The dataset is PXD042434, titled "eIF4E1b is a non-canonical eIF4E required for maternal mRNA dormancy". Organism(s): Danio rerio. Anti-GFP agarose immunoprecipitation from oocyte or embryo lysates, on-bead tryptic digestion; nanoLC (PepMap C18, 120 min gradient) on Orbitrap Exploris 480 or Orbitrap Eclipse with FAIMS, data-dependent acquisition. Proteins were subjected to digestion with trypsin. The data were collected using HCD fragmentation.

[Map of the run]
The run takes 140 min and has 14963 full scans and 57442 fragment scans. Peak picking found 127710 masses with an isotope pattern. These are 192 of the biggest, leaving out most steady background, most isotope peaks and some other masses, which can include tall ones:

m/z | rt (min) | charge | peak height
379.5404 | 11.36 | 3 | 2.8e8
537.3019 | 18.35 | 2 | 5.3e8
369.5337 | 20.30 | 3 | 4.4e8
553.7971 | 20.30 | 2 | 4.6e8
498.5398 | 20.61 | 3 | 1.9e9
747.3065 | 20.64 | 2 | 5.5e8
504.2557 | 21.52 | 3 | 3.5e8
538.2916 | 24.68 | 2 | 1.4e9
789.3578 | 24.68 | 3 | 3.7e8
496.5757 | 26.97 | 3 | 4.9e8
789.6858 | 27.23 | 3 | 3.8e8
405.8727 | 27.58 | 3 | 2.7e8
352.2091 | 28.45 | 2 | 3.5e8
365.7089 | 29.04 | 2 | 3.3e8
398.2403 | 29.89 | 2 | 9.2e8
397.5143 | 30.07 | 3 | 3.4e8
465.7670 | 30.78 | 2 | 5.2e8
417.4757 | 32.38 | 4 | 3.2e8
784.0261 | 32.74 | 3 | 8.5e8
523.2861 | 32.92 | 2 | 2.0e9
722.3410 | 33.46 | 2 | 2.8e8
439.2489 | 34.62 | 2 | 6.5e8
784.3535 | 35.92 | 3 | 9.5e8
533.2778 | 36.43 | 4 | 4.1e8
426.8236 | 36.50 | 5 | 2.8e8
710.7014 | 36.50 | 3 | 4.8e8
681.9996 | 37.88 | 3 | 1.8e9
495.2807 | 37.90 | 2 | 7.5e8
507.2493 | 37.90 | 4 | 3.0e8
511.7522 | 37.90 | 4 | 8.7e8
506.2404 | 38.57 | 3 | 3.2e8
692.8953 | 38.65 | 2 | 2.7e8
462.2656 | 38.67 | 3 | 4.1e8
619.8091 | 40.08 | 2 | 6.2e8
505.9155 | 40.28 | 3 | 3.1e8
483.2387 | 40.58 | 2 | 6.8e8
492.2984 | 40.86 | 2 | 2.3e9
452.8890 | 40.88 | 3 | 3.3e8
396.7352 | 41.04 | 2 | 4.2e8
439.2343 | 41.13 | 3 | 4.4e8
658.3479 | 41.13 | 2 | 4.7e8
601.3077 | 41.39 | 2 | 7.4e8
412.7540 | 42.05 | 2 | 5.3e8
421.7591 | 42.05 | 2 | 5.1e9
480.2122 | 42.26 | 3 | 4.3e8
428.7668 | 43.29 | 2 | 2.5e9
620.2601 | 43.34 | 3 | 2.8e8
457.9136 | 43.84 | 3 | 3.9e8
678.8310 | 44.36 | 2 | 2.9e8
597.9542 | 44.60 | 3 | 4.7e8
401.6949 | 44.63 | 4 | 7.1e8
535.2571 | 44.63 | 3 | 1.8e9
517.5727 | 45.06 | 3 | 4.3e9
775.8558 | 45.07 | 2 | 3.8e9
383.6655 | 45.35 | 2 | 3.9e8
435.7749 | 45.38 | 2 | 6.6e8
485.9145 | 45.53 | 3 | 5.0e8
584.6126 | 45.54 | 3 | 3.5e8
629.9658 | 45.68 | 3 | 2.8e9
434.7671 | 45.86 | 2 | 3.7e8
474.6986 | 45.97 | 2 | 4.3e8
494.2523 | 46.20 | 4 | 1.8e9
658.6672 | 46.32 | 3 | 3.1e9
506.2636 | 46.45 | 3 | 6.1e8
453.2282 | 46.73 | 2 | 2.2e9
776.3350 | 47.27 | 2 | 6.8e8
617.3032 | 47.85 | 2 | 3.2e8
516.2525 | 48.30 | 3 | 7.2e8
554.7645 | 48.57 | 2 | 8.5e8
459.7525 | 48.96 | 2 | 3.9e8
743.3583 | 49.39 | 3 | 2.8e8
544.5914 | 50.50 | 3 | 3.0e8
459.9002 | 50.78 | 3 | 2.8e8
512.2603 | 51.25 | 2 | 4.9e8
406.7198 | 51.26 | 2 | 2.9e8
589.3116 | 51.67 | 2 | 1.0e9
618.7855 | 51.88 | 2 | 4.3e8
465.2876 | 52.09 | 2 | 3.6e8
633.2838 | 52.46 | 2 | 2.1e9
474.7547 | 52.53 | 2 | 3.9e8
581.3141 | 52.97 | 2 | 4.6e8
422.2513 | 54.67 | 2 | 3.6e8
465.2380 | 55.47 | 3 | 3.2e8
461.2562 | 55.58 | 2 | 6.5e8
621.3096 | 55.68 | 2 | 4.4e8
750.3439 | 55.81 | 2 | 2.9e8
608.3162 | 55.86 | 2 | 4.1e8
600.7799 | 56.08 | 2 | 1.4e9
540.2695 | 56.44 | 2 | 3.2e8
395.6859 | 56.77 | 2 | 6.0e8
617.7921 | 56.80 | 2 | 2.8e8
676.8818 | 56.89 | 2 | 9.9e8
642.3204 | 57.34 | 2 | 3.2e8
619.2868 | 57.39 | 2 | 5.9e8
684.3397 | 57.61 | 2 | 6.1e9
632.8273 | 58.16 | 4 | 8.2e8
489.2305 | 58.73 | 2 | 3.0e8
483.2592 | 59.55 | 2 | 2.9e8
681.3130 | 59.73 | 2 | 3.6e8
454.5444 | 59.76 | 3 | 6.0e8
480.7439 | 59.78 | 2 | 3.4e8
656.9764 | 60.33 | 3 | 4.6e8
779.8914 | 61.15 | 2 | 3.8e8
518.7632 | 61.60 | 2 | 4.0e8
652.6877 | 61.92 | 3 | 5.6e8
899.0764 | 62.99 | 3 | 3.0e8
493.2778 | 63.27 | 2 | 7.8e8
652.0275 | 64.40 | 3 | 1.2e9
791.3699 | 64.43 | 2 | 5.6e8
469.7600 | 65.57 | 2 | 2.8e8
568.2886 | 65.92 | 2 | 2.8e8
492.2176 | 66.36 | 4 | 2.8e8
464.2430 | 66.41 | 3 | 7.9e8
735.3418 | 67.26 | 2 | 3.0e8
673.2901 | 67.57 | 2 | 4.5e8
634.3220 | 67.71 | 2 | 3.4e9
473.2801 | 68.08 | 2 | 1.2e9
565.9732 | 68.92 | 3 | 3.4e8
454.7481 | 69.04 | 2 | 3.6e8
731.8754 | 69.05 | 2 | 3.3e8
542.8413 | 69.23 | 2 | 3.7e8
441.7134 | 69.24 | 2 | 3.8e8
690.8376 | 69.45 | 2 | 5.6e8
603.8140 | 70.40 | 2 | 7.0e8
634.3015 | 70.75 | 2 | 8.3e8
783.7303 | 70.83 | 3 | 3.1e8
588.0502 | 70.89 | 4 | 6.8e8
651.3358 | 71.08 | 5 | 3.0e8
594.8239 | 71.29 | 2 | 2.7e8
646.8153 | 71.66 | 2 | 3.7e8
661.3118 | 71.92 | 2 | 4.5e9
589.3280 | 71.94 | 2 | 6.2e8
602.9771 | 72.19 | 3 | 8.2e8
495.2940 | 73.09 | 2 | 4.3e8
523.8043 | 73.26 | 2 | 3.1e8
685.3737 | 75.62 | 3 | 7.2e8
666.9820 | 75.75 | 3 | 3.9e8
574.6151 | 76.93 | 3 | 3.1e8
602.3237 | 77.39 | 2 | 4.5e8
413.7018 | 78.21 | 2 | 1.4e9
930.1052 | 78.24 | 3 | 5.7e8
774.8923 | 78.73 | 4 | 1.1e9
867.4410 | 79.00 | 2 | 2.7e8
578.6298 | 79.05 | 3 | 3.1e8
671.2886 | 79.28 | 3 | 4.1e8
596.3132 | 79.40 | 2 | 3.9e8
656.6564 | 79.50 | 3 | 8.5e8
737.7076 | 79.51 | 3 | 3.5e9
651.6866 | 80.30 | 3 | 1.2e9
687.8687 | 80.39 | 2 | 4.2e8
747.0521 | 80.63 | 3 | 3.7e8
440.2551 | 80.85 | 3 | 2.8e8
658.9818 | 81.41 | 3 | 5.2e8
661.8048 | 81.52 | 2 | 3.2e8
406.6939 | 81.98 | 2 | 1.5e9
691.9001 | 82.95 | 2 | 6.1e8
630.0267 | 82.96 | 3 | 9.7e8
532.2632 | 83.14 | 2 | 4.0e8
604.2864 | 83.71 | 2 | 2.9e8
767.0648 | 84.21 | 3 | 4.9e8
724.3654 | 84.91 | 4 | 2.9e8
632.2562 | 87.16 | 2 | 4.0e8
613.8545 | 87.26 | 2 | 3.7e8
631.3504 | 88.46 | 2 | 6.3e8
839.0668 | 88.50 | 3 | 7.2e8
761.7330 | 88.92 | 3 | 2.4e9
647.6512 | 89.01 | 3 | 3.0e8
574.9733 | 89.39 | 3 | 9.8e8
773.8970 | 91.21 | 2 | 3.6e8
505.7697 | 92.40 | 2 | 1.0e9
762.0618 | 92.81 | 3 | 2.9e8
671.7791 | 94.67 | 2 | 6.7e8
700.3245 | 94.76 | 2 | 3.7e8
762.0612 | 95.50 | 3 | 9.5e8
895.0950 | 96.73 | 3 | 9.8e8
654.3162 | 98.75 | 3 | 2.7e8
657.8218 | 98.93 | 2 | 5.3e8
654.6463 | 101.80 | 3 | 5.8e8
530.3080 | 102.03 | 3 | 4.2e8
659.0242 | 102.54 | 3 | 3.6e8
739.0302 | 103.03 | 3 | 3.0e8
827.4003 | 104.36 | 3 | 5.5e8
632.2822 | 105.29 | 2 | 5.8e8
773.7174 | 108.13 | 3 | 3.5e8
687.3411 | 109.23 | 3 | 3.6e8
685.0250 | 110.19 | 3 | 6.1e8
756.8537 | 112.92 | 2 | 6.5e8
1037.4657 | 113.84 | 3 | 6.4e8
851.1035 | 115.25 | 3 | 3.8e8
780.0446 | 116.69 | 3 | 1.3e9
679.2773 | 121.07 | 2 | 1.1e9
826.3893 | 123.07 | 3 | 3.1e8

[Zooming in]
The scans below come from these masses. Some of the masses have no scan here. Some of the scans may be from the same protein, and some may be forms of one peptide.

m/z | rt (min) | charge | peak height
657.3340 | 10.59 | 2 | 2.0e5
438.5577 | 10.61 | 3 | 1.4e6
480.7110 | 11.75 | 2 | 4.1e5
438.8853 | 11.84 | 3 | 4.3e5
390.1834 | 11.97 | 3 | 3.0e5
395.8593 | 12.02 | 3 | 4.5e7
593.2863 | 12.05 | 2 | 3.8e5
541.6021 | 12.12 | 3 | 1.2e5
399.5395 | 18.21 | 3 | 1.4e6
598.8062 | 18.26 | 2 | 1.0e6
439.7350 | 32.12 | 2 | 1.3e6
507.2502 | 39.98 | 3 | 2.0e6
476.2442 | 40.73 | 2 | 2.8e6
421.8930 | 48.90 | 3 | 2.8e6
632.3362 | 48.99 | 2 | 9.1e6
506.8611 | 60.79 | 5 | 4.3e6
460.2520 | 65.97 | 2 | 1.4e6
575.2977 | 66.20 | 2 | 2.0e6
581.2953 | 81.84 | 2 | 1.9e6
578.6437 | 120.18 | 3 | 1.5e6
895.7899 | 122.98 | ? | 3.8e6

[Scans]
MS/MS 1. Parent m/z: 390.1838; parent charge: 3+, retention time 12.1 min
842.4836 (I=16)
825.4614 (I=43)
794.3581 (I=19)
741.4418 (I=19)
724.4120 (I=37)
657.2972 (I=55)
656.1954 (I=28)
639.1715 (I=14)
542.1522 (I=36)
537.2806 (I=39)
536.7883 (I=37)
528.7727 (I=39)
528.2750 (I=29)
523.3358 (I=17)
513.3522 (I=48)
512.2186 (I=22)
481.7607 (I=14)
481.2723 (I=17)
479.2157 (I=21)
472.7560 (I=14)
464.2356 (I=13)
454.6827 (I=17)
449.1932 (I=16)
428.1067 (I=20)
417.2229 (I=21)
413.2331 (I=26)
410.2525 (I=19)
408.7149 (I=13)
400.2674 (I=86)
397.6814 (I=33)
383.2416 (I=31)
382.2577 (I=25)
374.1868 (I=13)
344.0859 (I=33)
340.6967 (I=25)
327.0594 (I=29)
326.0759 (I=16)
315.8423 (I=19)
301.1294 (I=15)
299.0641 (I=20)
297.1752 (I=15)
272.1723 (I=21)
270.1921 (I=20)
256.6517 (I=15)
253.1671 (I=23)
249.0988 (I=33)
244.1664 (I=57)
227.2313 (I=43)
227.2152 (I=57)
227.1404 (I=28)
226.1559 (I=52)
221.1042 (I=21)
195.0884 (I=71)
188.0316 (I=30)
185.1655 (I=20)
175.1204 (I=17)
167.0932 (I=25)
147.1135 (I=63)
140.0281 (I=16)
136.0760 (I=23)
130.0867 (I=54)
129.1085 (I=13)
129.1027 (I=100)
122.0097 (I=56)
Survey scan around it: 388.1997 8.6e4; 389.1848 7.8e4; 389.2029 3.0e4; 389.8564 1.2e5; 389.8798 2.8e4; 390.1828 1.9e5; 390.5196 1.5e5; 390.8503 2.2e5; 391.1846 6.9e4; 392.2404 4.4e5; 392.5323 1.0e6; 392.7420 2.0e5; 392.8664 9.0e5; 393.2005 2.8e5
Interpreted peaks: nothing assigned
Top candidate: not identified

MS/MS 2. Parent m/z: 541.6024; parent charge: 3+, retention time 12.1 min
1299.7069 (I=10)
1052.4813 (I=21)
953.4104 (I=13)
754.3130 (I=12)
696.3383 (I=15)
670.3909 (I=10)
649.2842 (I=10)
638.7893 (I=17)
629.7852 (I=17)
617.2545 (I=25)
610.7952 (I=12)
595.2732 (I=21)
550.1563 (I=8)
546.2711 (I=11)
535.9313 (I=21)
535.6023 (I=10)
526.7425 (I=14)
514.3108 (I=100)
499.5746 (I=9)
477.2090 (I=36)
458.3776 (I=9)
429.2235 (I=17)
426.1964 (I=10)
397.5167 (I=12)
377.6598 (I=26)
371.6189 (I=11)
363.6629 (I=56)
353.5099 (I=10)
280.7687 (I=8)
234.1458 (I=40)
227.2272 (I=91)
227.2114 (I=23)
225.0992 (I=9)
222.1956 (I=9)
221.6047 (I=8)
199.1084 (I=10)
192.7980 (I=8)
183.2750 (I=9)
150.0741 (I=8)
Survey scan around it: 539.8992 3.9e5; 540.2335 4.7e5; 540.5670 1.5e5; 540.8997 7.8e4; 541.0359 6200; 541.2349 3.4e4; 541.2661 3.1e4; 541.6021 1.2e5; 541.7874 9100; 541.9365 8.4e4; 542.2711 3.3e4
Interpreted peaks: 234.15 [y2] | 670.39 [y6] | 617.25 [b5] | 754.31 [b6] | 377.66 [b6++] | 953.41 [b8] | 477.21 [b8++] | 1052.48 [b9] | 526.74 [b9++] | 595.27 [b10++] | 638.79 [b11++] | 629.79 [b11-H2O++] | 535.60 [precursor-H2O+++] | 535.93 [precursor-NH3+++]
Top candidate: ERDESHAQVHSLSK - 99%
From: Ciliary rootlet coiled-coil, rootletin family member 2 (crocc2, E7F2T0)

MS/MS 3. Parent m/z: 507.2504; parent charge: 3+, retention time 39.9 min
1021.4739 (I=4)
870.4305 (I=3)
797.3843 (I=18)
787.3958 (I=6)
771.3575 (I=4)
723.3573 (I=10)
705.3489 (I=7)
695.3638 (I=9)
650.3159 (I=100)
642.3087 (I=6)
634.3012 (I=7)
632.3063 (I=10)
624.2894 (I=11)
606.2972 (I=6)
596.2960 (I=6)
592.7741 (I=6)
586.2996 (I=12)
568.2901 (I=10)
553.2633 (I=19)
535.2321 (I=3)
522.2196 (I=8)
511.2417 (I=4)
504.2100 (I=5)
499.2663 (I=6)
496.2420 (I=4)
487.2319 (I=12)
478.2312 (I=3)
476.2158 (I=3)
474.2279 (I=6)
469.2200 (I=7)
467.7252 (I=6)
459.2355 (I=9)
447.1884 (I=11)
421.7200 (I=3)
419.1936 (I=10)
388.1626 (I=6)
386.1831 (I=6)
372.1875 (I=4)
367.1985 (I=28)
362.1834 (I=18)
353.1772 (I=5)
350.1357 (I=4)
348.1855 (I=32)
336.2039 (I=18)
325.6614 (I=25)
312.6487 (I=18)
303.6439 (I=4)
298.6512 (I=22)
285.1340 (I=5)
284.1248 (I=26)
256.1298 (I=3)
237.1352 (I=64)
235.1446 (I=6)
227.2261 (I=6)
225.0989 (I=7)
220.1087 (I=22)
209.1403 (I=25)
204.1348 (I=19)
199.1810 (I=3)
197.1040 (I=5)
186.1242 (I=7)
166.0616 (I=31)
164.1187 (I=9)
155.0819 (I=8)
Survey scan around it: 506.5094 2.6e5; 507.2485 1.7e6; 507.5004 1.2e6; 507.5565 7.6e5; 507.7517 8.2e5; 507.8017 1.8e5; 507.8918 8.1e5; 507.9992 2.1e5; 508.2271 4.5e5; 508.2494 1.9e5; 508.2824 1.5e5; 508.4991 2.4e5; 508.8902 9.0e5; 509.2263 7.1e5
Interpreted peaks: 204.13 [y2] | 367.20 [y3] | 496.24 [y4] | 553.26 [y5] | 650.32 [y6] | 325.66 [y6++] | 797.38 [y7] | 467.73 [y8++] | 1021.47 [y9] | 511.24 [y9++] | 592.77 [y10++] | 642.31 [y11++] | 474.23 [y12+++] | 237.14 [b2] | 336.20 [b3] | 499.27 [b4] | 586.30 [b5] | 723.36 [b6] | 362.18 [b6++] | 870.43 [b7] | 186.12 [y2-H2O] | 478.23 [y4-H2O] | 632.31 [y6-H2O] | 568.29 [b5-H2O] | 705.35 [b6-H2O] | 353.18 [b6-H2O++] | 209.14 [a2] | 695.36 [a6] | 155.08 [int(PG)] | 197.10 [int(SH-CO)] | 225.10 [int(SH)] | 284.12 [int(PGE)] | 285.13 [int(HF)] | 350.14 [int(GEY)] | 388.16 [int(YSH)] | 447.19 [int(PGEY)] | 469.22 [int(SHFP)] | 487.23 [int(HVYS)] | 504.21 [int(PGEYG)] | 535.23 [int(YSHF)]
Top candidate: VHVYSHFPGEYGK - 99%
From: Beta-2-microglobulin (b2m, Q04475)

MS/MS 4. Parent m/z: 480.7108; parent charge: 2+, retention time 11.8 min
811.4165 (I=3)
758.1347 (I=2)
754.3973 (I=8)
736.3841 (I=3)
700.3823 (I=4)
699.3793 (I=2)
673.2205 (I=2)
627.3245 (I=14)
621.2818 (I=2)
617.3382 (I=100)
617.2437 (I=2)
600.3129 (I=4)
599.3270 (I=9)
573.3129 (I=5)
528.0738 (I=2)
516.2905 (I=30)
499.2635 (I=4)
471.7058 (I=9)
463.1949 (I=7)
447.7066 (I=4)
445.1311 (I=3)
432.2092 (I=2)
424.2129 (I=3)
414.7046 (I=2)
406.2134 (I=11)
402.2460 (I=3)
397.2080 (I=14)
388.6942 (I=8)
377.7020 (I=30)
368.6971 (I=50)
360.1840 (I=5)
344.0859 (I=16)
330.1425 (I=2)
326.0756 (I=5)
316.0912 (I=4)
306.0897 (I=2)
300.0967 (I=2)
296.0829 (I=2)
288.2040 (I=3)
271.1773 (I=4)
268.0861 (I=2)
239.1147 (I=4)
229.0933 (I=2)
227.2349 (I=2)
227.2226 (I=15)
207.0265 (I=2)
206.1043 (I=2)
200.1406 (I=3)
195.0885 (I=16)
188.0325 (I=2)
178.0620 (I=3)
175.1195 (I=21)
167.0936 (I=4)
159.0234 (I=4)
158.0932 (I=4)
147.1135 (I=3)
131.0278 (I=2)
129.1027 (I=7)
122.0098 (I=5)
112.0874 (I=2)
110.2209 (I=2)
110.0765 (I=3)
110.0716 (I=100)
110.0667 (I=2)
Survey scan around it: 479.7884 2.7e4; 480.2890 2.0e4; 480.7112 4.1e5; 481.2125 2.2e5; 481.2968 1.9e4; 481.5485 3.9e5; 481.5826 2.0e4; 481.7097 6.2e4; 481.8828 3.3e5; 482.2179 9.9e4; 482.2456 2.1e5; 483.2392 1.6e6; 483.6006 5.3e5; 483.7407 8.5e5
Interpreted peaks: 175.12 [y1] | 288.20 [y2] | 402.25 [y3] | 516.29 [y4] | 617.34 [y5] | 754.40 [y6] | 377.70 [y6++] | 811.42 [y7] | 406.21 [y7++] | 207.03 [b2] | 344.09 [b3] | 445.13 [b4] | 673.22 [b6] | 158.09 [y1-NH3] | 271.18 [y2-NH3] | 499.26 [y4-NH3] | 599.33 [y5-H2O] | 600.31 [y5-NH3] | 736.38 [y6-H2O] | 368.70 [y6-H2O++] | 397.21 [y7-H2O++] | 326.08 [b3-H2O] | 122.01 [a1] | 316.09 [a3] | 471.71 [precursor-H2O++] | 167.09 [int(GH-CO)] | 195.09 [int(GH)] | 229.09 [int(NN)] | 239.11 [int(HT)] | 330.14 [int(TNN)] | 110.07 [imm. H] | 112.09 [imm. R-NH3]
Top candidate: C[+45.9877]GHTNNLR - 90%
From: Ubiquitin-ribosomal protein eL40 fusion protein (uba52, Q3B7P7)

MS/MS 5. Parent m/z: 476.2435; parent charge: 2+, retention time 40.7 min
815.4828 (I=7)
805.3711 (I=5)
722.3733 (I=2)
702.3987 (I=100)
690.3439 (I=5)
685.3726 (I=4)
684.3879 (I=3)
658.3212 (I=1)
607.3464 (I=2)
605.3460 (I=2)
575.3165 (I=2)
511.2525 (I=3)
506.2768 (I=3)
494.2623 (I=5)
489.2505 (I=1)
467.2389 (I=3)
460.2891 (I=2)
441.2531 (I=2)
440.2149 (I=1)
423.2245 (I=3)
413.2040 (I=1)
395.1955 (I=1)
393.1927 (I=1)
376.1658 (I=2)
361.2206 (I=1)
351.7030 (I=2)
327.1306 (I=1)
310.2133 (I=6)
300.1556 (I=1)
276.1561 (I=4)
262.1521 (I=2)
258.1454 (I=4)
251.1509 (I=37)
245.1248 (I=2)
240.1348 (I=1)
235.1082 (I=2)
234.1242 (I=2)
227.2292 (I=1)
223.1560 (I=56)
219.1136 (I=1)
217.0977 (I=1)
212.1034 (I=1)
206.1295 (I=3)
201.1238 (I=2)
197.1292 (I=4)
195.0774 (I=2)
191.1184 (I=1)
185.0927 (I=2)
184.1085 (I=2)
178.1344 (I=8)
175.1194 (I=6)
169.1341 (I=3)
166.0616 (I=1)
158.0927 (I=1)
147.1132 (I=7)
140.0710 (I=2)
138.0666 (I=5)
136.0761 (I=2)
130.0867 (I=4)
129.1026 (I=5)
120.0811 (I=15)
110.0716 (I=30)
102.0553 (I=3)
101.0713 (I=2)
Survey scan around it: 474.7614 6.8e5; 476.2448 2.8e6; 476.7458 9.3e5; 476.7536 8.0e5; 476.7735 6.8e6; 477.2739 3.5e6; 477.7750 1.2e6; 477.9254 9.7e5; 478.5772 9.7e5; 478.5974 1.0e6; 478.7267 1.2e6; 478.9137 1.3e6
Interpreted peaks: 147.11 [y1] | 276.16 [y2] | 423.22 [y3] | 494.26 [y4] | 607.35 [y5] | 722.37 [y6] | 805.37 [b7] | 129.10 [y1-H2O] | 130.09 [y1-NH3] | 258.15 [y2-H2O] | 212.10 [b2-H2O] | 327.13 [b3-H2O] | 440.21 [b4-H2O] | 511.25 [b5-H2O] | 658.32 [b6-H2O] | 101.07 [a1] | 467.24 [precursor-H2O++] | 102.06 [imm. E] | 120.08 [imm. F]
Top candidate: QTDLAFEK - 99%
From: Beta-2-microglobulin (b2m, Q04475)

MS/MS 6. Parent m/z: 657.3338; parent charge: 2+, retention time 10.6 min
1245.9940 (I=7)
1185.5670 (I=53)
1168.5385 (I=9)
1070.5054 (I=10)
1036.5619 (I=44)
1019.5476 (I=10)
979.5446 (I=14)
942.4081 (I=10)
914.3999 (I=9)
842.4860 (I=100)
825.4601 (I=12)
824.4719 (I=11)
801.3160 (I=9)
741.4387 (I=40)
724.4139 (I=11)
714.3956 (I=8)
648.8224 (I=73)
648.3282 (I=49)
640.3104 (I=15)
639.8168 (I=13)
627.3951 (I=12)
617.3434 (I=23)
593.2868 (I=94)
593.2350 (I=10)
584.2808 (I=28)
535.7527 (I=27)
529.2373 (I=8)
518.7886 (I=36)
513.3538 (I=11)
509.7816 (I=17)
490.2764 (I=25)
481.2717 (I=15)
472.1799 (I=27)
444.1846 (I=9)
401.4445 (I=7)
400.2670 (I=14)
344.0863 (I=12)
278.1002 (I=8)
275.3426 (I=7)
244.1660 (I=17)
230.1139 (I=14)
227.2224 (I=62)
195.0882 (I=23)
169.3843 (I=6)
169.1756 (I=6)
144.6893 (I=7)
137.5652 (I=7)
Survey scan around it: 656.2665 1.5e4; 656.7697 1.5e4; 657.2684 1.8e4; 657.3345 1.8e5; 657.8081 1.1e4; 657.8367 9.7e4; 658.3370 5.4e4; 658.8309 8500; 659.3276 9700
Interpreted peaks: 244.17 [y2] | 400.27 [y3] | 513.35 [y4] | 627.40 [y5] | 741.44 [y6] | 842.49 [y7] | 979.54 [y8] | 490.28 [y8++] | 1036.56 [y9] | 518.79 [y9++] | 1185.57 [y10] | 593.29 [y10++] | 278.10 [b2] | 472.18 [b4] | 801.32 [b7] | 914.40 [b8] | 1070.51 [b9] | 535.75 [b9++] | 584.28 [b10++] | 724.41 [y6-NH3] | 824.47 [y7-H2O] | 825.46 [y7-NH3] | 481.27 [y8-H2O++] | 1019.55 [y9-NH3] | 509.78 [y9-H2O++] | 1168.54 [y10-NH3] | 444.18 [a4] | 648.33 [precursor-H2O++] | 648.82 [precursor-NH3++] | 195.09 [int(GH)] | 344.09 [int(C[+45.9877]GH)]
Top candidate: KC[+45.9877]GHTNNLRPK - 90%
From: Ubiquitin-ribosomal protein eL40 fusion protein (uba52, Q3B7P7)

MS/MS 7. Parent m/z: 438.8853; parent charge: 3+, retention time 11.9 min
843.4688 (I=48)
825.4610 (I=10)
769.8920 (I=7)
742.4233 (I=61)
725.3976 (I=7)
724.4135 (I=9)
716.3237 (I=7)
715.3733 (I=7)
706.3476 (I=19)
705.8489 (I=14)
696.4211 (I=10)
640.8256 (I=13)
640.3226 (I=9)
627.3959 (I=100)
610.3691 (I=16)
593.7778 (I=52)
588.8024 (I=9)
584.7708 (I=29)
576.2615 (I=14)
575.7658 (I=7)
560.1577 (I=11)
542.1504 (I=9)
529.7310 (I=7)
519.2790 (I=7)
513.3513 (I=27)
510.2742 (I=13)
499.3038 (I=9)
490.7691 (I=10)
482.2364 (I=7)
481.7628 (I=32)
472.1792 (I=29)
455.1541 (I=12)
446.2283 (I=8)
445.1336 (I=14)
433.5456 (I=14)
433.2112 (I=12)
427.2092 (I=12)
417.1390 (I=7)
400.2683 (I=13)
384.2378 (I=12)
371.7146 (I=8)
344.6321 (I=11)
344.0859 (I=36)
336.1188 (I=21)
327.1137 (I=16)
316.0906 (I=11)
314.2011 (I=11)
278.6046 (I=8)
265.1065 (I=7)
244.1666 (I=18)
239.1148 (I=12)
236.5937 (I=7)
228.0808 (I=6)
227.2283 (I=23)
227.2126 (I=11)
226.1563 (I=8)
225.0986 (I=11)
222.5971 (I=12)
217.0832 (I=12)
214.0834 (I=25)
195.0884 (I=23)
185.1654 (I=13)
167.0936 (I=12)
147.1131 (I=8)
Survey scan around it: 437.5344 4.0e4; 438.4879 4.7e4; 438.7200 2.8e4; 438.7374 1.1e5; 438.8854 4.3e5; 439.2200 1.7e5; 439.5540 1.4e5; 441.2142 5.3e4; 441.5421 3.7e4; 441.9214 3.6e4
Against scan 6, the neutral mass is about 0.98 Da heavier. Recurring here: that scan's b4, y2, y3, y4 and y5. Shifted by that mass, divided by the ion's charge: scan 6's b10++ to 584.77, y6 to 742.42, y7 to 843.47, y8++ to 490.77, y9++ to 519.28.
Interpreted peaks: 147.11 [y1] | 244.17 [y2] | 400.27 [y3] | 513.35 [y4] | 627.40 [y5] | 314.20 [y5++] | 742.42 [y6] | 371.71 [y6++] | 843.47 [y7] | 490.77 [y8++] | 519.28 [y9++] | 593.78 [y10++] | 472.18 [b4] | 236.59 [b4++] | 344.63 [b6++] | 584.77 [b10++] | 226.16 [y2-H2O] | 610.37 [y5-NH3] | 725.40 [y6-NH3] | 825.46 [y7-H2O] | 481.76 [y8-H2O++] | 510.27 [y9-H2O++] | 455.15 [b4-NH3] | 228.08 [b4-NH3++] | 278.60 [b5-NH3++] | 336.12 [b6-NH3++] | 575.77 [b10-H2O++] | 576.26 [b10-NH3++] | 433.21 [precursor-NH3+++] | 167.09 [int(GH-CO)] | 195.09 [int(GH)] | 217.08 [int(TN[+0.9840])] | 239.11 [int(HT)] | 344.09 [int(C[+45.9877]GH)] | 384.24 [int(NLR)] | 445.13 [int(C[+45.9877]GHT)] | 433.55 [precursor-NH3+++ 13C]
Top candidate: KC[+45.9877]GHTN[+0.9840]NLRPK - 90%
From: Ubiquitin-ribosomal protein eL40 fusion protein (uba52, Q3B7P7)

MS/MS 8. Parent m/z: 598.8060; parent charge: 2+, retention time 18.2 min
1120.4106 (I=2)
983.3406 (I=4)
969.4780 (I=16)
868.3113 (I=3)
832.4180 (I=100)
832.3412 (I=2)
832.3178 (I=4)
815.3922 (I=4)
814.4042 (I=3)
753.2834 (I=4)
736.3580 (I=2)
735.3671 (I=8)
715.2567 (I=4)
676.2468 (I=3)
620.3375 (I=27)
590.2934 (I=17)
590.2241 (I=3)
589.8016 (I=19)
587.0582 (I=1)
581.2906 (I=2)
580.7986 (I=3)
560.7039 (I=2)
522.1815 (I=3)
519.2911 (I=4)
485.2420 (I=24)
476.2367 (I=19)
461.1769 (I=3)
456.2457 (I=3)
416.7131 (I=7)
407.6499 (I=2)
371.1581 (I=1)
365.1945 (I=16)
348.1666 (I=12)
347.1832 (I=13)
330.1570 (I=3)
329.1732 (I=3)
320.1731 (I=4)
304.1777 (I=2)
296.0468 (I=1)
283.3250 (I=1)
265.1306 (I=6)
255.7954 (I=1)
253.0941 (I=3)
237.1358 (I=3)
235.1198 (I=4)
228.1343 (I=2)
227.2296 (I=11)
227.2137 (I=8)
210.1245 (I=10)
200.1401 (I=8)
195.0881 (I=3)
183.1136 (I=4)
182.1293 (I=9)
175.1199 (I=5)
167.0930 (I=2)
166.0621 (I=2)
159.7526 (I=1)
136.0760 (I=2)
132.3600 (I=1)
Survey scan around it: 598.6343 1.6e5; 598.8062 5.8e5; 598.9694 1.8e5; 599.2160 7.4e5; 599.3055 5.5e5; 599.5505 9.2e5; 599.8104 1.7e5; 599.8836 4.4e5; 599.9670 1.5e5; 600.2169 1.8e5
Interpreted peaks: 175.12 [y1] | 519.29 [y5] | 620.34 [y6] | 735.37 [y7] | 832.42 [y8] | 416.71 [y8++] | 969.48 [y9] | 485.24 [y9++] | 228.13 [b2] | 365.19 [b3] | 814.40 [y8-H2O] | 815.39 [y8-NH3] | 476.24 [y9-H2O++] | 210.12 [b2-H2O] | 347.18 [b3-H2O] | 348.17 [b3-NH3] | 200.14 [a2] | 589.80 [precursor-H2O++] | 590.29 [precursor-NH3++] | 235.12 [int(HP)] | 237.14 [int(VH)] | 371.16 [int(PDTG)]
Top candidate: QVHPDTGISSR - 99%
From: a variant or close relative of Histone cluster 1 H2A family member 4 (hist1h2a4, A0AC58IZF0)

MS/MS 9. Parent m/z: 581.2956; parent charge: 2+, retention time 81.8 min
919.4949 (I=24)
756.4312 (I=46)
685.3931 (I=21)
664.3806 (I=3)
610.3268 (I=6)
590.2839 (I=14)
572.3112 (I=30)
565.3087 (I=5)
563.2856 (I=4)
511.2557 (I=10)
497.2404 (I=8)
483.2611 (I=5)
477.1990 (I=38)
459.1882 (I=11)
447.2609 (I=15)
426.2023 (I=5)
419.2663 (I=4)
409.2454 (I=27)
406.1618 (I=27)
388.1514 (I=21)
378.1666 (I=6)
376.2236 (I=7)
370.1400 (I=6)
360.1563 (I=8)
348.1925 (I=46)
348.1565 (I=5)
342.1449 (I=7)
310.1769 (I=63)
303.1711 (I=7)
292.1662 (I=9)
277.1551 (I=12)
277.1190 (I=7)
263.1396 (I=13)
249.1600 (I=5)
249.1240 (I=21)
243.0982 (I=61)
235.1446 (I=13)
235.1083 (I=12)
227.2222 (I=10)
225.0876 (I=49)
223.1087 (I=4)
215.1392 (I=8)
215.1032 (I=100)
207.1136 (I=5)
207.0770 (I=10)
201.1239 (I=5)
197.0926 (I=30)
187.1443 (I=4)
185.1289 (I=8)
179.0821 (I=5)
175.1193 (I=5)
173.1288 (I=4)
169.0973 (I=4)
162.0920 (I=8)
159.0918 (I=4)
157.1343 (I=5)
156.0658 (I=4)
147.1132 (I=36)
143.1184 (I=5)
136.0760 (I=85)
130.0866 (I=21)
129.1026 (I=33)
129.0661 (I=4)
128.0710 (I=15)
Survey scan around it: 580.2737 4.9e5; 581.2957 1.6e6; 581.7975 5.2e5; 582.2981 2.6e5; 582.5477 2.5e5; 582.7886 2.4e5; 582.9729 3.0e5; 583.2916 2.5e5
Interpreted peaks: 147.11 [y1] | 310.18 [y2] | 409.25 [y3] | 572.31 [y4] | 685.39 [y5] | 756.43 [y6] | 919.49 [y7] | 156.07 [b1] | 243.10 [b2] | 406.16 [b3] | 477.20 [b4] | 590.28 [b5] | 129.10 [y1-H2O] | 130.09 [y1-NH3] | 292.17 [y2-H2O] | 225.09 [b2-H2O] | 388.15 [b3-H2O] | 459.19 [b4-H2O] | 128.07 [a1] | 215.10 [a2] | 378.17 [a3] | 157.13 [int(AI-CO)] | 185.13 [int(AI)] | 207.11 [int(YA-CO)] | 235.11 [int(YA)] | 235.14 [int(YV-CO)] | 249.16 [int(IY-CO)] | 263.14 [int(YV)] | 277.16 [int(IY)] | 348.19 [int(YAI)] | 376.22 [int(IYV)] | 426.20 [int(YVY)] | 447.26 [int(AIYV)] | 511.26 [int(YAIY)] | 136.08 [imm. Y]
Top candidate: (+26)-ESYAIYVYK - 90%
From: Histone cluster 1 H2A family member 4 (hist1h2a4, A0AC58IZF0) (or a close relative)

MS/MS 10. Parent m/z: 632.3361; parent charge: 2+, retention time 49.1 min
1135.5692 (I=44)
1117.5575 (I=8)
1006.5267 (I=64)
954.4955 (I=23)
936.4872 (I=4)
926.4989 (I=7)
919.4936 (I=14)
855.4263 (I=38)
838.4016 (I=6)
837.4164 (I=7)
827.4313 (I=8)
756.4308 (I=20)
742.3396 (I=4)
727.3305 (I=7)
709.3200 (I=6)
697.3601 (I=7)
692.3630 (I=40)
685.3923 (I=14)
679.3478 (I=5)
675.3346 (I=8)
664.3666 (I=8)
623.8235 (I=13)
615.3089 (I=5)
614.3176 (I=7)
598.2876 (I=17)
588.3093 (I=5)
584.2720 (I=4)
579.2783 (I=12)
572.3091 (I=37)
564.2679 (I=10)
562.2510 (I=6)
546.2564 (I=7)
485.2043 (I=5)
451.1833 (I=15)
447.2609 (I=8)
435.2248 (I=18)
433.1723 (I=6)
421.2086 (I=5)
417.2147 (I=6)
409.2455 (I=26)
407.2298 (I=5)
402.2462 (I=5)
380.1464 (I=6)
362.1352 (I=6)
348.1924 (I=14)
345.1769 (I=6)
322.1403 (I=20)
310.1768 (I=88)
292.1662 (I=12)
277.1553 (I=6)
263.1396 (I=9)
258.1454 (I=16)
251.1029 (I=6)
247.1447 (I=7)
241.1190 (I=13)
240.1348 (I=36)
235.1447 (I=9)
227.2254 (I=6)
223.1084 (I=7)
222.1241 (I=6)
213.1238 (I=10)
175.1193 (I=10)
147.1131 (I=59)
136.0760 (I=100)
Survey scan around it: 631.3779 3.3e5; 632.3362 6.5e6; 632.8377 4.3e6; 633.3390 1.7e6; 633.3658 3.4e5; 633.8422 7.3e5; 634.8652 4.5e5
Relative to scan 9, the neutral mass is about 102.08 Da heavier. Shared peaks include that scan's y1, y2, y3, y4, y5, y6 and y7. Moved by the same mass: scan 9's b1 to 258.15 (b2 here), b2 to 345.18 (b3 here), b4 to 579.28 (b5 here), b5 to 692.36 (b6 here).
Interpreted peaks: 147.11 [y1] | 310.18 [y2] | 409.25 [y3] | 572.31 [y4] | 685.39 [y5] | 756.43 [y6] | 919.49 [y7] | 1006.53 [y8] | 1135.57 [y9] | 258.15 [b2] | 345.18 [b3] | 579.28 [b5] | 692.36 [b6] | 855.43 [b7] | 954.50 [b8] | 1117.56 [b9] | 292.17 [y2-H2O] | 240.13 [b2-H2O] | 241.12 [b2-NH3] | 562.25 [b5-NH3] | 675.33 [b6-NH3] | 837.42 [b7-H2O] | 838.40 [b7-NH3] | 936.49 [b8-H2O] | 664.37 [a6] | 827.43 [a7] | 926.50 [a8] | 623.82 [precursor-NH3++] | 223.11 [int(SY-CO)] | 235.14 [int(YV-CO)] | 251.10 [int(SY)] | 263.14 [int(YV)] | 277.16 [int(IY)] | 322.14 [int(SYA)] | 348.19 [int(YAI)] | 362.14 [int(ESY-H2O)] | 380.15 [int(ESY)] | 435.22 [int(SYAI)] | 447.26 [int(AIYV)] | 451.18 [int(ESYA)] | 136.08 [imm. Y]
Top candidate: KESYAIYVYK - 99%
From: Histone cluster 1 H2A family member 4 (hist1h2a4, A0AC58IZF0) (or a close relative)

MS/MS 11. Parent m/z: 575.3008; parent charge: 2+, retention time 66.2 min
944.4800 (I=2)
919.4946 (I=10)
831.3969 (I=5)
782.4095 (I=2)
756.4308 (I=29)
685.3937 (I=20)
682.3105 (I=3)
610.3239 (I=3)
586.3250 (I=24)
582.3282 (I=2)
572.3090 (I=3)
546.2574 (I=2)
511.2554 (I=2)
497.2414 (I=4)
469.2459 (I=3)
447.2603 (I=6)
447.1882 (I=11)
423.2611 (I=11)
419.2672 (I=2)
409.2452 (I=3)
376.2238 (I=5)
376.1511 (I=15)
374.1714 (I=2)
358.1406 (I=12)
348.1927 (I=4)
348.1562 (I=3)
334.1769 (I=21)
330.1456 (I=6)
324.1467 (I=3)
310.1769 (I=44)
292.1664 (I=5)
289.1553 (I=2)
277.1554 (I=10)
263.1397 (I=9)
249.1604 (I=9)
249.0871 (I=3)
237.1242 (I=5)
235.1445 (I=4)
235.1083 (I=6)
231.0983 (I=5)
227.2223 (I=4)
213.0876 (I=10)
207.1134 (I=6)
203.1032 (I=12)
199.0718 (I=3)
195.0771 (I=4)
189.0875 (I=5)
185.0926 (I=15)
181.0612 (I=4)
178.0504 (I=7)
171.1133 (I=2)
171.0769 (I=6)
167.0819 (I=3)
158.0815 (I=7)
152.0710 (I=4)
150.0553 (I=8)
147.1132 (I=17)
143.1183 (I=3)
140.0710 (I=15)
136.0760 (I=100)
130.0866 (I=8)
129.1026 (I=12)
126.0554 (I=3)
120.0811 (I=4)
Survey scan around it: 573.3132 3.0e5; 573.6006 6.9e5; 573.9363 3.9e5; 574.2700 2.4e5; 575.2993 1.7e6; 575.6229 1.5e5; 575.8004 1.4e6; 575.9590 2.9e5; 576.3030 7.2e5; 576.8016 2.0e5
Interpreted peaks: 147.11 [y1] | 310.18 [y2] | 423.26 [y3] | 586.33 [y4] | 685.39 [y5] | 756.43 [y6] | 919.49 [y7] | 231.10 [b2] | 129.10 [y1-H2O] | 130.09 [y1-NH3] | 292.17 [y2-H2O] | 213.09 [b2-H2O] | 376.15 [b3-H2O] | 447.19 [b4-H2O] | 546.26 [b5-H2O] | 203.10 [a2] | 143.12 [int(AV-CO)] | 171.11 [int(AV)] | 207.11 [int(YA-CO)] | 235.11 [int(YA)] | 235.14 [int(VY-CO)] | 249.16 [int(YI-CO)] | 263.14 [int(VY)] | 277.16 [int(YI)] | 334.18 [int(YAV)] | 376.22 [int(VYI)] | 447.26 [int(AVYI)] | 497.24 [int(YAVY)] | 136.08 [imm. Y]
Top candidate: ETYAVYIYK - 90%
From: a variant or close relative of Histone cluster 1 H2A family member 4 (hist1h2a4, A0AC58IZF0)

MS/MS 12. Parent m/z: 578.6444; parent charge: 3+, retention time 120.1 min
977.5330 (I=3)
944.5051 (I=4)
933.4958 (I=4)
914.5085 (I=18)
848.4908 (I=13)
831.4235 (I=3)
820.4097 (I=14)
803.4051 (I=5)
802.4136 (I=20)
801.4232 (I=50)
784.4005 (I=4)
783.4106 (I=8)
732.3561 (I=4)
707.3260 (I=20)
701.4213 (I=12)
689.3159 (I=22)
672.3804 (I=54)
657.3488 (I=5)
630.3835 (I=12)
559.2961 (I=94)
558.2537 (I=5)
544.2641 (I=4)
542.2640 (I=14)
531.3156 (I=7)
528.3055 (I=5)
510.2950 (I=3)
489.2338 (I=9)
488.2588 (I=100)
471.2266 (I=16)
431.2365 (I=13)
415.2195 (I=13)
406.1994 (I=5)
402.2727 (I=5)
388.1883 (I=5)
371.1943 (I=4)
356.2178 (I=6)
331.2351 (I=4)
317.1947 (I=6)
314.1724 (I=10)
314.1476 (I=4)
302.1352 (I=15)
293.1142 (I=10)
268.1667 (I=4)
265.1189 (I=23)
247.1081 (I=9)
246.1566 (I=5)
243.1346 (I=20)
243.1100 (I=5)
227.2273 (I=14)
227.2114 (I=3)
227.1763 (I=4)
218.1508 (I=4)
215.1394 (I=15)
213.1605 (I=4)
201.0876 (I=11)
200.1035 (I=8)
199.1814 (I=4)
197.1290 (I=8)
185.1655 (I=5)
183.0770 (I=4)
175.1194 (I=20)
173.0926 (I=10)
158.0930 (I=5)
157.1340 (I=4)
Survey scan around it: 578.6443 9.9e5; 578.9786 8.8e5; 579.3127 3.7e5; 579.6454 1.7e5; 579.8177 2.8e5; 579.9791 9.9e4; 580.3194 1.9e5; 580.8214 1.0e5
Interpreted peaks: 175.12 [y1] | 246.16 [y2] | 317.19 [y3] | 431.24 [y4] | 488.26 [y5] | 559.30 [y6] | 672.38 [y7] | 801.42 [y8] | 914.51 [y9] | 293.11 [b2] | 406.20 [b3] | 707.33 [b6] | 820.41 [b7] | 933.50 [b8] | 158.09 [y1-NH3] | 542.26 [y6-NH3] | 783.41 [y8-H2O] | 784.40 [y8-NH3] | 388.19 [b3-H2O] | 489.23 [b4-H2O] | 689.32 [b6-H2O] | 265.12 [a2] | 173.09 [int(TA)] | 183.08 [int(AE-H2O)] | 197.13 [int(LT-H2O)] | 199.18 [int(IL-CO)] | 201.09 [int(AE)] | 215.14 [int(LT)] | 227.18 [int(IL)] | 243.11 [int(AGN)] | 243.13 [int(EI)] | 302.14 [int(TAE)] | 314.15 [int(AGNA)] | 314.17 [int(AEI)] | 356.22 [int(EIL)] | 371.19 [int(ELAG)] | 415.22 [int(LTAE)]
Top candidate: EYLTAEILELAGNAAR - 99%
From: Histone cluster 1 H2A family member 4 (hist1h2a4, A0AC58IZF0)

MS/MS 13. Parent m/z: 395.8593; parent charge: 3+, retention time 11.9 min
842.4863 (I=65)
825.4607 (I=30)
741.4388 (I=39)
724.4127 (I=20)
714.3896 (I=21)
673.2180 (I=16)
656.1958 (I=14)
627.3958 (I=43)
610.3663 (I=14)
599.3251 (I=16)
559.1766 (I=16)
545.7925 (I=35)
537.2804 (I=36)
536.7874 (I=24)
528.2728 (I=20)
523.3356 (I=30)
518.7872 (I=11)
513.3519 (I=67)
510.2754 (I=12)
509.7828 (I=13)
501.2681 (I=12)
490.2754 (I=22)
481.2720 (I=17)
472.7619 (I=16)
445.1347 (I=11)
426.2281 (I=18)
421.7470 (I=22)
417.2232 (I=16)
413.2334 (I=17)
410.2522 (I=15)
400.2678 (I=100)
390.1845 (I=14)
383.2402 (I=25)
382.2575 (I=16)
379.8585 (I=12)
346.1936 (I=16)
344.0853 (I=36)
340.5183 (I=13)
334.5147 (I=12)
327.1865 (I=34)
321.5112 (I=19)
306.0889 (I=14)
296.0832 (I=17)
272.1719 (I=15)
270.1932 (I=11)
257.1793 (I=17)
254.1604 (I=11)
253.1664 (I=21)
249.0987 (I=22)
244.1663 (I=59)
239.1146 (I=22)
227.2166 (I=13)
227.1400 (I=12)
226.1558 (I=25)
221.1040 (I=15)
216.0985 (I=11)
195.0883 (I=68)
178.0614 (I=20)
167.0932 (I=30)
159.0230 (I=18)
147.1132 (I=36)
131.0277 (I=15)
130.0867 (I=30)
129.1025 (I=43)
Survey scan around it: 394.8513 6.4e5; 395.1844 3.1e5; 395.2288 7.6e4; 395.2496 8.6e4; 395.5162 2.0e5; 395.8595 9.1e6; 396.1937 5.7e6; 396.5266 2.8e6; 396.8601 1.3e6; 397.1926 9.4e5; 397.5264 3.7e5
Against scan 6, the neutral mass is about 128.10 Da lighter. Recurring here: that scan's y2, y3, y4, y5, y6, y7, y8++ and y9++. Moved by the same mass: scan 6's b4 to 344.09 (b3 here), b7 to 673.22 (b6 here).
Interpreted peaks: 147.11 [y1] | 244.17 [y2] | 400.27 [y3] | 513.35 [y4] | 257.18 [y4++] | 627.40 [y5] | 741.44 [y6] | 842.49 [y7] | 421.75 [y7++] | 490.28 [y8++] | 327.19 [y8+++] | 518.79 [y9++] | 346.19 [y9+++] | 344.09 [b3] | 445.13 [b4] | 559.18 [b5] | 673.22 [b6] | 129.10 [y1-H2O] | 130.09 [y1-NH3] | 226.16 [y2-H2O] | 227.14 [y2-NH3] | 382.26 [y3-H2O] | 383.24 [y3-NH3] | 610.37 [y5-NH3] | 724.41 [y6-NH3] | 825.46 [y7-NH3] | 413.23 [y7-NH3++] | 481.27 [y8-H2O++] | 509.78 [y9-H2O++] | 510.28 [y9-NH3++] | 656.20 [b6-NH3] | 390.18 [precursor-NH3+++] | 167.09 [int(GH-CO)] | 195.09 [int(GH)] | 216.10 [int(TN)] | 221.10 [int(HT-H2O)] | 239.11 [int(HT)] | 254.16 [int(RP)] | 270.19 [int(LR)]
Top candidate: C[+45.9877]GHTNNLRPK - 90%
From: Ubiquitin-ribosomal protein eL40 fusion protein (uba52, Q3B7P7)

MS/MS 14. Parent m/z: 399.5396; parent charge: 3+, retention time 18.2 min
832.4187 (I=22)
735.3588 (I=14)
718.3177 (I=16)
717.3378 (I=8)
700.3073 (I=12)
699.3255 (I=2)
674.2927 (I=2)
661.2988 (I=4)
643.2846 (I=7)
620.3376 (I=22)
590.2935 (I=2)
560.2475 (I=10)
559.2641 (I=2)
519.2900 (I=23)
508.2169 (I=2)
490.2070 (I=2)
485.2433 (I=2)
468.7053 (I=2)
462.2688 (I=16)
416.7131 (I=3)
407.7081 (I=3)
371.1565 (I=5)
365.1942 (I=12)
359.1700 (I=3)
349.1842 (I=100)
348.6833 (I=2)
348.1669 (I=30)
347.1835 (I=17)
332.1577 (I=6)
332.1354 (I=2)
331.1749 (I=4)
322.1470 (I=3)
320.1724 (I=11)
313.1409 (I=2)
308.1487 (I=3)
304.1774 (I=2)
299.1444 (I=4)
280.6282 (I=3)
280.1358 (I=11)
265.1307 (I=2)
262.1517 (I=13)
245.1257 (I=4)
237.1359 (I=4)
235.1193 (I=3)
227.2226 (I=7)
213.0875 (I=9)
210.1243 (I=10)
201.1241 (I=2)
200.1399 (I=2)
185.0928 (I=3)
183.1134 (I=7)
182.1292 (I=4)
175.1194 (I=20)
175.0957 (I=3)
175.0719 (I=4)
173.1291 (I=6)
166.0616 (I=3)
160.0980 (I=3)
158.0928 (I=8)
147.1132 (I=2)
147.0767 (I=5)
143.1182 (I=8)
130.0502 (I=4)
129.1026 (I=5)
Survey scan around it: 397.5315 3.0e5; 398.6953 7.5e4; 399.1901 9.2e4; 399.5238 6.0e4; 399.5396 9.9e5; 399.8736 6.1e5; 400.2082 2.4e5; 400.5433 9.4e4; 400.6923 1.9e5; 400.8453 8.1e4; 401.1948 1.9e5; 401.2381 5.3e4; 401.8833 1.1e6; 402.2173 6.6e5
Same neutral mass as scan 8, in a different charge state and at about the same time. Recurring here: scan 8's b3, y1, y5, y6, y7, y8, y8++ and y9++.
Interpreted peaks: 175.12 [y1] | 262.15 [y2] | 349.18 [y3] | 175.10 [y3++] | 462.27 [y4] | 519.29 [y5] | 620.34 [y6] | 735.36 [y7] | 832.42 [y8] | 416.71 [y8++] | 485.24 [y9++] | 365.19 [b3] | 158.09 [y1-NH3] | 245.13 [y2-NH3] | 331.17 [y3-H2O] | 332.16 [y3-NH3] | 407.71 [y8-H2O++] | 210.12 [b2-H2O] | 347.18 [b3-H2O] | 348.17 [b3-NH3] | 559.26 [b5-H2O] | 560.25 [b5-NH3] | 280.14 [b5-H2O++] | 280.63 [b5-NH3++] | 661.30 [b6-NH3] | 717.34 [b7-H2O] | 718.32 [b7-NH3] | 359.17 [b7-H2O++] | 200.14 [a2] | 147.08 [int(SS-CO)] | 173.13 [int(IS-CO)] | 175.07 [int(SS)] | 183.11 [int(IS-H2O)] | 185.09 [int(PD-CO)] | 201.12 [int(IS)] | 213.09 [int(PD)] | 235.12 [int(HP)] | 237.14 [int(VH)] | 371.16 [int(PDTG)]
Top candidate: QVHPDTGISSR - 99%
From: a variant or close relative of Histone cluster 1 H2A family member 4 (hist1h2a4, A0AC58IZF0)

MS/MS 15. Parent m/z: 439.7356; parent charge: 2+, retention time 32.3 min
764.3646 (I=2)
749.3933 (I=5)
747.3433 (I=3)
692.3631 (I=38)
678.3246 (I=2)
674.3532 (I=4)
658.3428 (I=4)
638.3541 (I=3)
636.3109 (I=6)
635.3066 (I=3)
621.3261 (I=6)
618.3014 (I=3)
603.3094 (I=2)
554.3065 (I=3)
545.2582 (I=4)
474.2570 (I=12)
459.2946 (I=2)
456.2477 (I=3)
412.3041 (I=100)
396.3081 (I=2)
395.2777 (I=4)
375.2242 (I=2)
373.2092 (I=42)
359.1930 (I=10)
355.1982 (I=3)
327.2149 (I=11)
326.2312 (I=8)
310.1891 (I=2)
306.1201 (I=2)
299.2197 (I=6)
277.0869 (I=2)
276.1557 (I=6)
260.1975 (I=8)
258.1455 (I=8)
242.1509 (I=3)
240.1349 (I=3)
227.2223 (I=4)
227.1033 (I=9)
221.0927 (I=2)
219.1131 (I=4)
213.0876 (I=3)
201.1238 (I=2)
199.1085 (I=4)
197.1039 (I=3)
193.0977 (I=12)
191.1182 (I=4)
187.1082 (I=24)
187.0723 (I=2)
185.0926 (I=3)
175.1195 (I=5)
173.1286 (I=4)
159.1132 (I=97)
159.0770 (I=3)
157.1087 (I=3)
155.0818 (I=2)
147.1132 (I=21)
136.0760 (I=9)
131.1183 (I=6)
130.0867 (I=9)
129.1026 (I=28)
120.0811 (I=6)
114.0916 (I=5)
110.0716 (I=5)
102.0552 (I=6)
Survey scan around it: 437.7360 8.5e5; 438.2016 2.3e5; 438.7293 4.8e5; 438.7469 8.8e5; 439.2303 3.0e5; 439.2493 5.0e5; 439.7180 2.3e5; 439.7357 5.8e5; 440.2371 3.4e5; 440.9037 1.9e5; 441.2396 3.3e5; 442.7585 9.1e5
Interpreted peaks: 147.11 [y1] | 276.16 [y2] | 373.21 [y3] | 474.26 [y4] | 621.33 [y5] | 692.36 [y6] | 187.11 [b2] | 258.15 [b3] | 603.31 [b6] | 129.10 [y1-H2O] | 130.09 [y1-NH3] | 355.20 [y3-H2O] | 456.25 [y4-H2O] | 674.35 [y6-H2O] | 240.13 [b3-H2O] | 159.11 [a2] | 191.12 [int(AF-CO)] | 199.11 [int(TP)] | 219.11 [int(AF)] | 227.10 [int(PE)] | 102.06 [imm. E] | 120.08 [imm. F]
Top candidate: SVAFTPEK - 99%
From: Beta-2-microglobulin (b2m, Q04475)

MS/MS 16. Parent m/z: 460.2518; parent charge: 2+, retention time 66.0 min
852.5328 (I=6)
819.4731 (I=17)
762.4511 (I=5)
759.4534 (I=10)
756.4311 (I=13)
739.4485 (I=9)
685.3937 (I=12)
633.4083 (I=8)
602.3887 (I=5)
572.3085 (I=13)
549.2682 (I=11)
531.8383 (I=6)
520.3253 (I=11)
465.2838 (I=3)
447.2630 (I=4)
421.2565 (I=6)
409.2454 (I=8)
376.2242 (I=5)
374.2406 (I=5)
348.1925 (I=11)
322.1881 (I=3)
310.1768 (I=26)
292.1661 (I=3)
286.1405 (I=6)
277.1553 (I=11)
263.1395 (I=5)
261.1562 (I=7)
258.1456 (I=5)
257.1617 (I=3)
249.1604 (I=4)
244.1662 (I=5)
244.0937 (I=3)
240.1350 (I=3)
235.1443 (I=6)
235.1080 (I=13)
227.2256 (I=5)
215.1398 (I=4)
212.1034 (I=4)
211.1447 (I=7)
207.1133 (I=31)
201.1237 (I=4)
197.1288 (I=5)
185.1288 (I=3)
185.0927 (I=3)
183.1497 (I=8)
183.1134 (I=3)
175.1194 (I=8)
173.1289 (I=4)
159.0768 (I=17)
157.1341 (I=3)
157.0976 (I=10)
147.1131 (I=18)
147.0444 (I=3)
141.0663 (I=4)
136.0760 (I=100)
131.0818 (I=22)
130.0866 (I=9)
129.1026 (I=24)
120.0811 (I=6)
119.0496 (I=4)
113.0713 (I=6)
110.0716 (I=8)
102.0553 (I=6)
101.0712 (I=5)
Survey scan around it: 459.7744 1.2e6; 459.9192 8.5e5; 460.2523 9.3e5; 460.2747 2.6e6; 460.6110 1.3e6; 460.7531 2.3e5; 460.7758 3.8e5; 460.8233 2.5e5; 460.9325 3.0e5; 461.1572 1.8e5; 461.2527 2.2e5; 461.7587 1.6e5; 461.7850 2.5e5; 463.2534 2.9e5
Against scan 10, this peptide measures about 344.17 Da lighter. Shared peaks include scan 10's y1, y2, y3, y4, y5 and y6. Shifted by that mass: scan 10's b5 to 235.11 (b2 here), b6 to 348.19 (b3 here).
Interpreted peaks: 147.11 [y1] | 310.18 [y2] | 409.25 [y3] | 572.31 [y4] | 685.39 [y5] | 756.43 [y6] | 235.11 [b2] | 348.19 [b3] | 129.10 [y1-H2O] | 130.09 [y1-NH3] | 292.17 [y2-H2O] | 207.11 [a2] | 157.13 [int(AI-CO)] | 185.13 [int(AI)] | 235.14 [int(YV-CO)] | 249.16 [int(IY-CO)] | 263.14 [int(YV)] | 277.16 [int(IY)] | 376.22 [int(IYV)] | 447.26 [int(AIYV)] | 136.08 [imm. Y]
Top candidate: YAIYVYK - 99%
From: Histone cluster 1 H2A family member 4 (hist1h2a4, A0AC58IZF0) (or a close relative)

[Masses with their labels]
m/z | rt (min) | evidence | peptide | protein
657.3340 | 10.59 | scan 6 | KC[+45.9877]GHTNNLRPK | uba52
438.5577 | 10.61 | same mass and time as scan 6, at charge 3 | KC[+45.9877]GHTNNLRPK | uba52
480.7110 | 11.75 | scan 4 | C[+45.9877]GHTNNLR | uba52
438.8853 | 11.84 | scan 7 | KC[+45.9877]GHTN[+0.9840]NLRPK | uba52
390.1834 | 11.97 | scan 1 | unknown | -
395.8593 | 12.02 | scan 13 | C[+45.9877]GHTNNLRPK | uba52
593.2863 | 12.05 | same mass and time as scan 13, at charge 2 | C[+45.9877]GHTNNLRPK | uba52
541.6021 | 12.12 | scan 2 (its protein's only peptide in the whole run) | ERDESHAQVHSLSK | crocc2 (rests on one peptide)
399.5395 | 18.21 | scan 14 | QVHPDTGISSR | a variant or close relative of hist1h2a4
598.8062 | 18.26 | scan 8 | QVHPDTGISSR | a variant or close relative of hist1h2a4
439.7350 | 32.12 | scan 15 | SVAFTPEK | b2m
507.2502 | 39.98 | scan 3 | VHVYSHFPGEYGK | b2m
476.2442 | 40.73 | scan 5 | QTDLAFEK | b2m
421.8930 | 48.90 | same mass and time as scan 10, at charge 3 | KESYAIYVYK | hist1h2a4 (or a close relative)
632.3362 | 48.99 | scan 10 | KESYAIYVYK | hist1h2a4 (or a close relative)
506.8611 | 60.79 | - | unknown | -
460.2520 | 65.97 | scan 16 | YAIYVYK | hist1h2a4 (or a close relative)
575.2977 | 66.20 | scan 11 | ETYAVYIYK | a variant or close relative of hist1h2a4
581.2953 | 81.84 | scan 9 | (+26)-ESYAIYVYK | hist1h2a4 (or a close relative)
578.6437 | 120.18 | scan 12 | EYLTAEILELAGNAAR | hist1h2a4
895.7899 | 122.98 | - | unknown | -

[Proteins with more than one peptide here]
- Scans 3, 5 and 15: 3 peptides of Beta-2-microglobulin (b2m, Q04475). These scans cover residues 26-38, 70-77 and 86-93 of its 116 residues.
- Scans 4, 6, 7 and 13: 3 peptides of Ubiquitin-ribosomal protein eL40 fusion protein (uba52, Q3B7P7). These scans cover residues 114-124 of its 128 residues.
- Scans 8, 9, 10, 11, 12, 14 and 16: 6 peptides of Histone cluster 1 H2A family member 4 (hist1h2a4, A0AC58IZF0) or of its close relatives.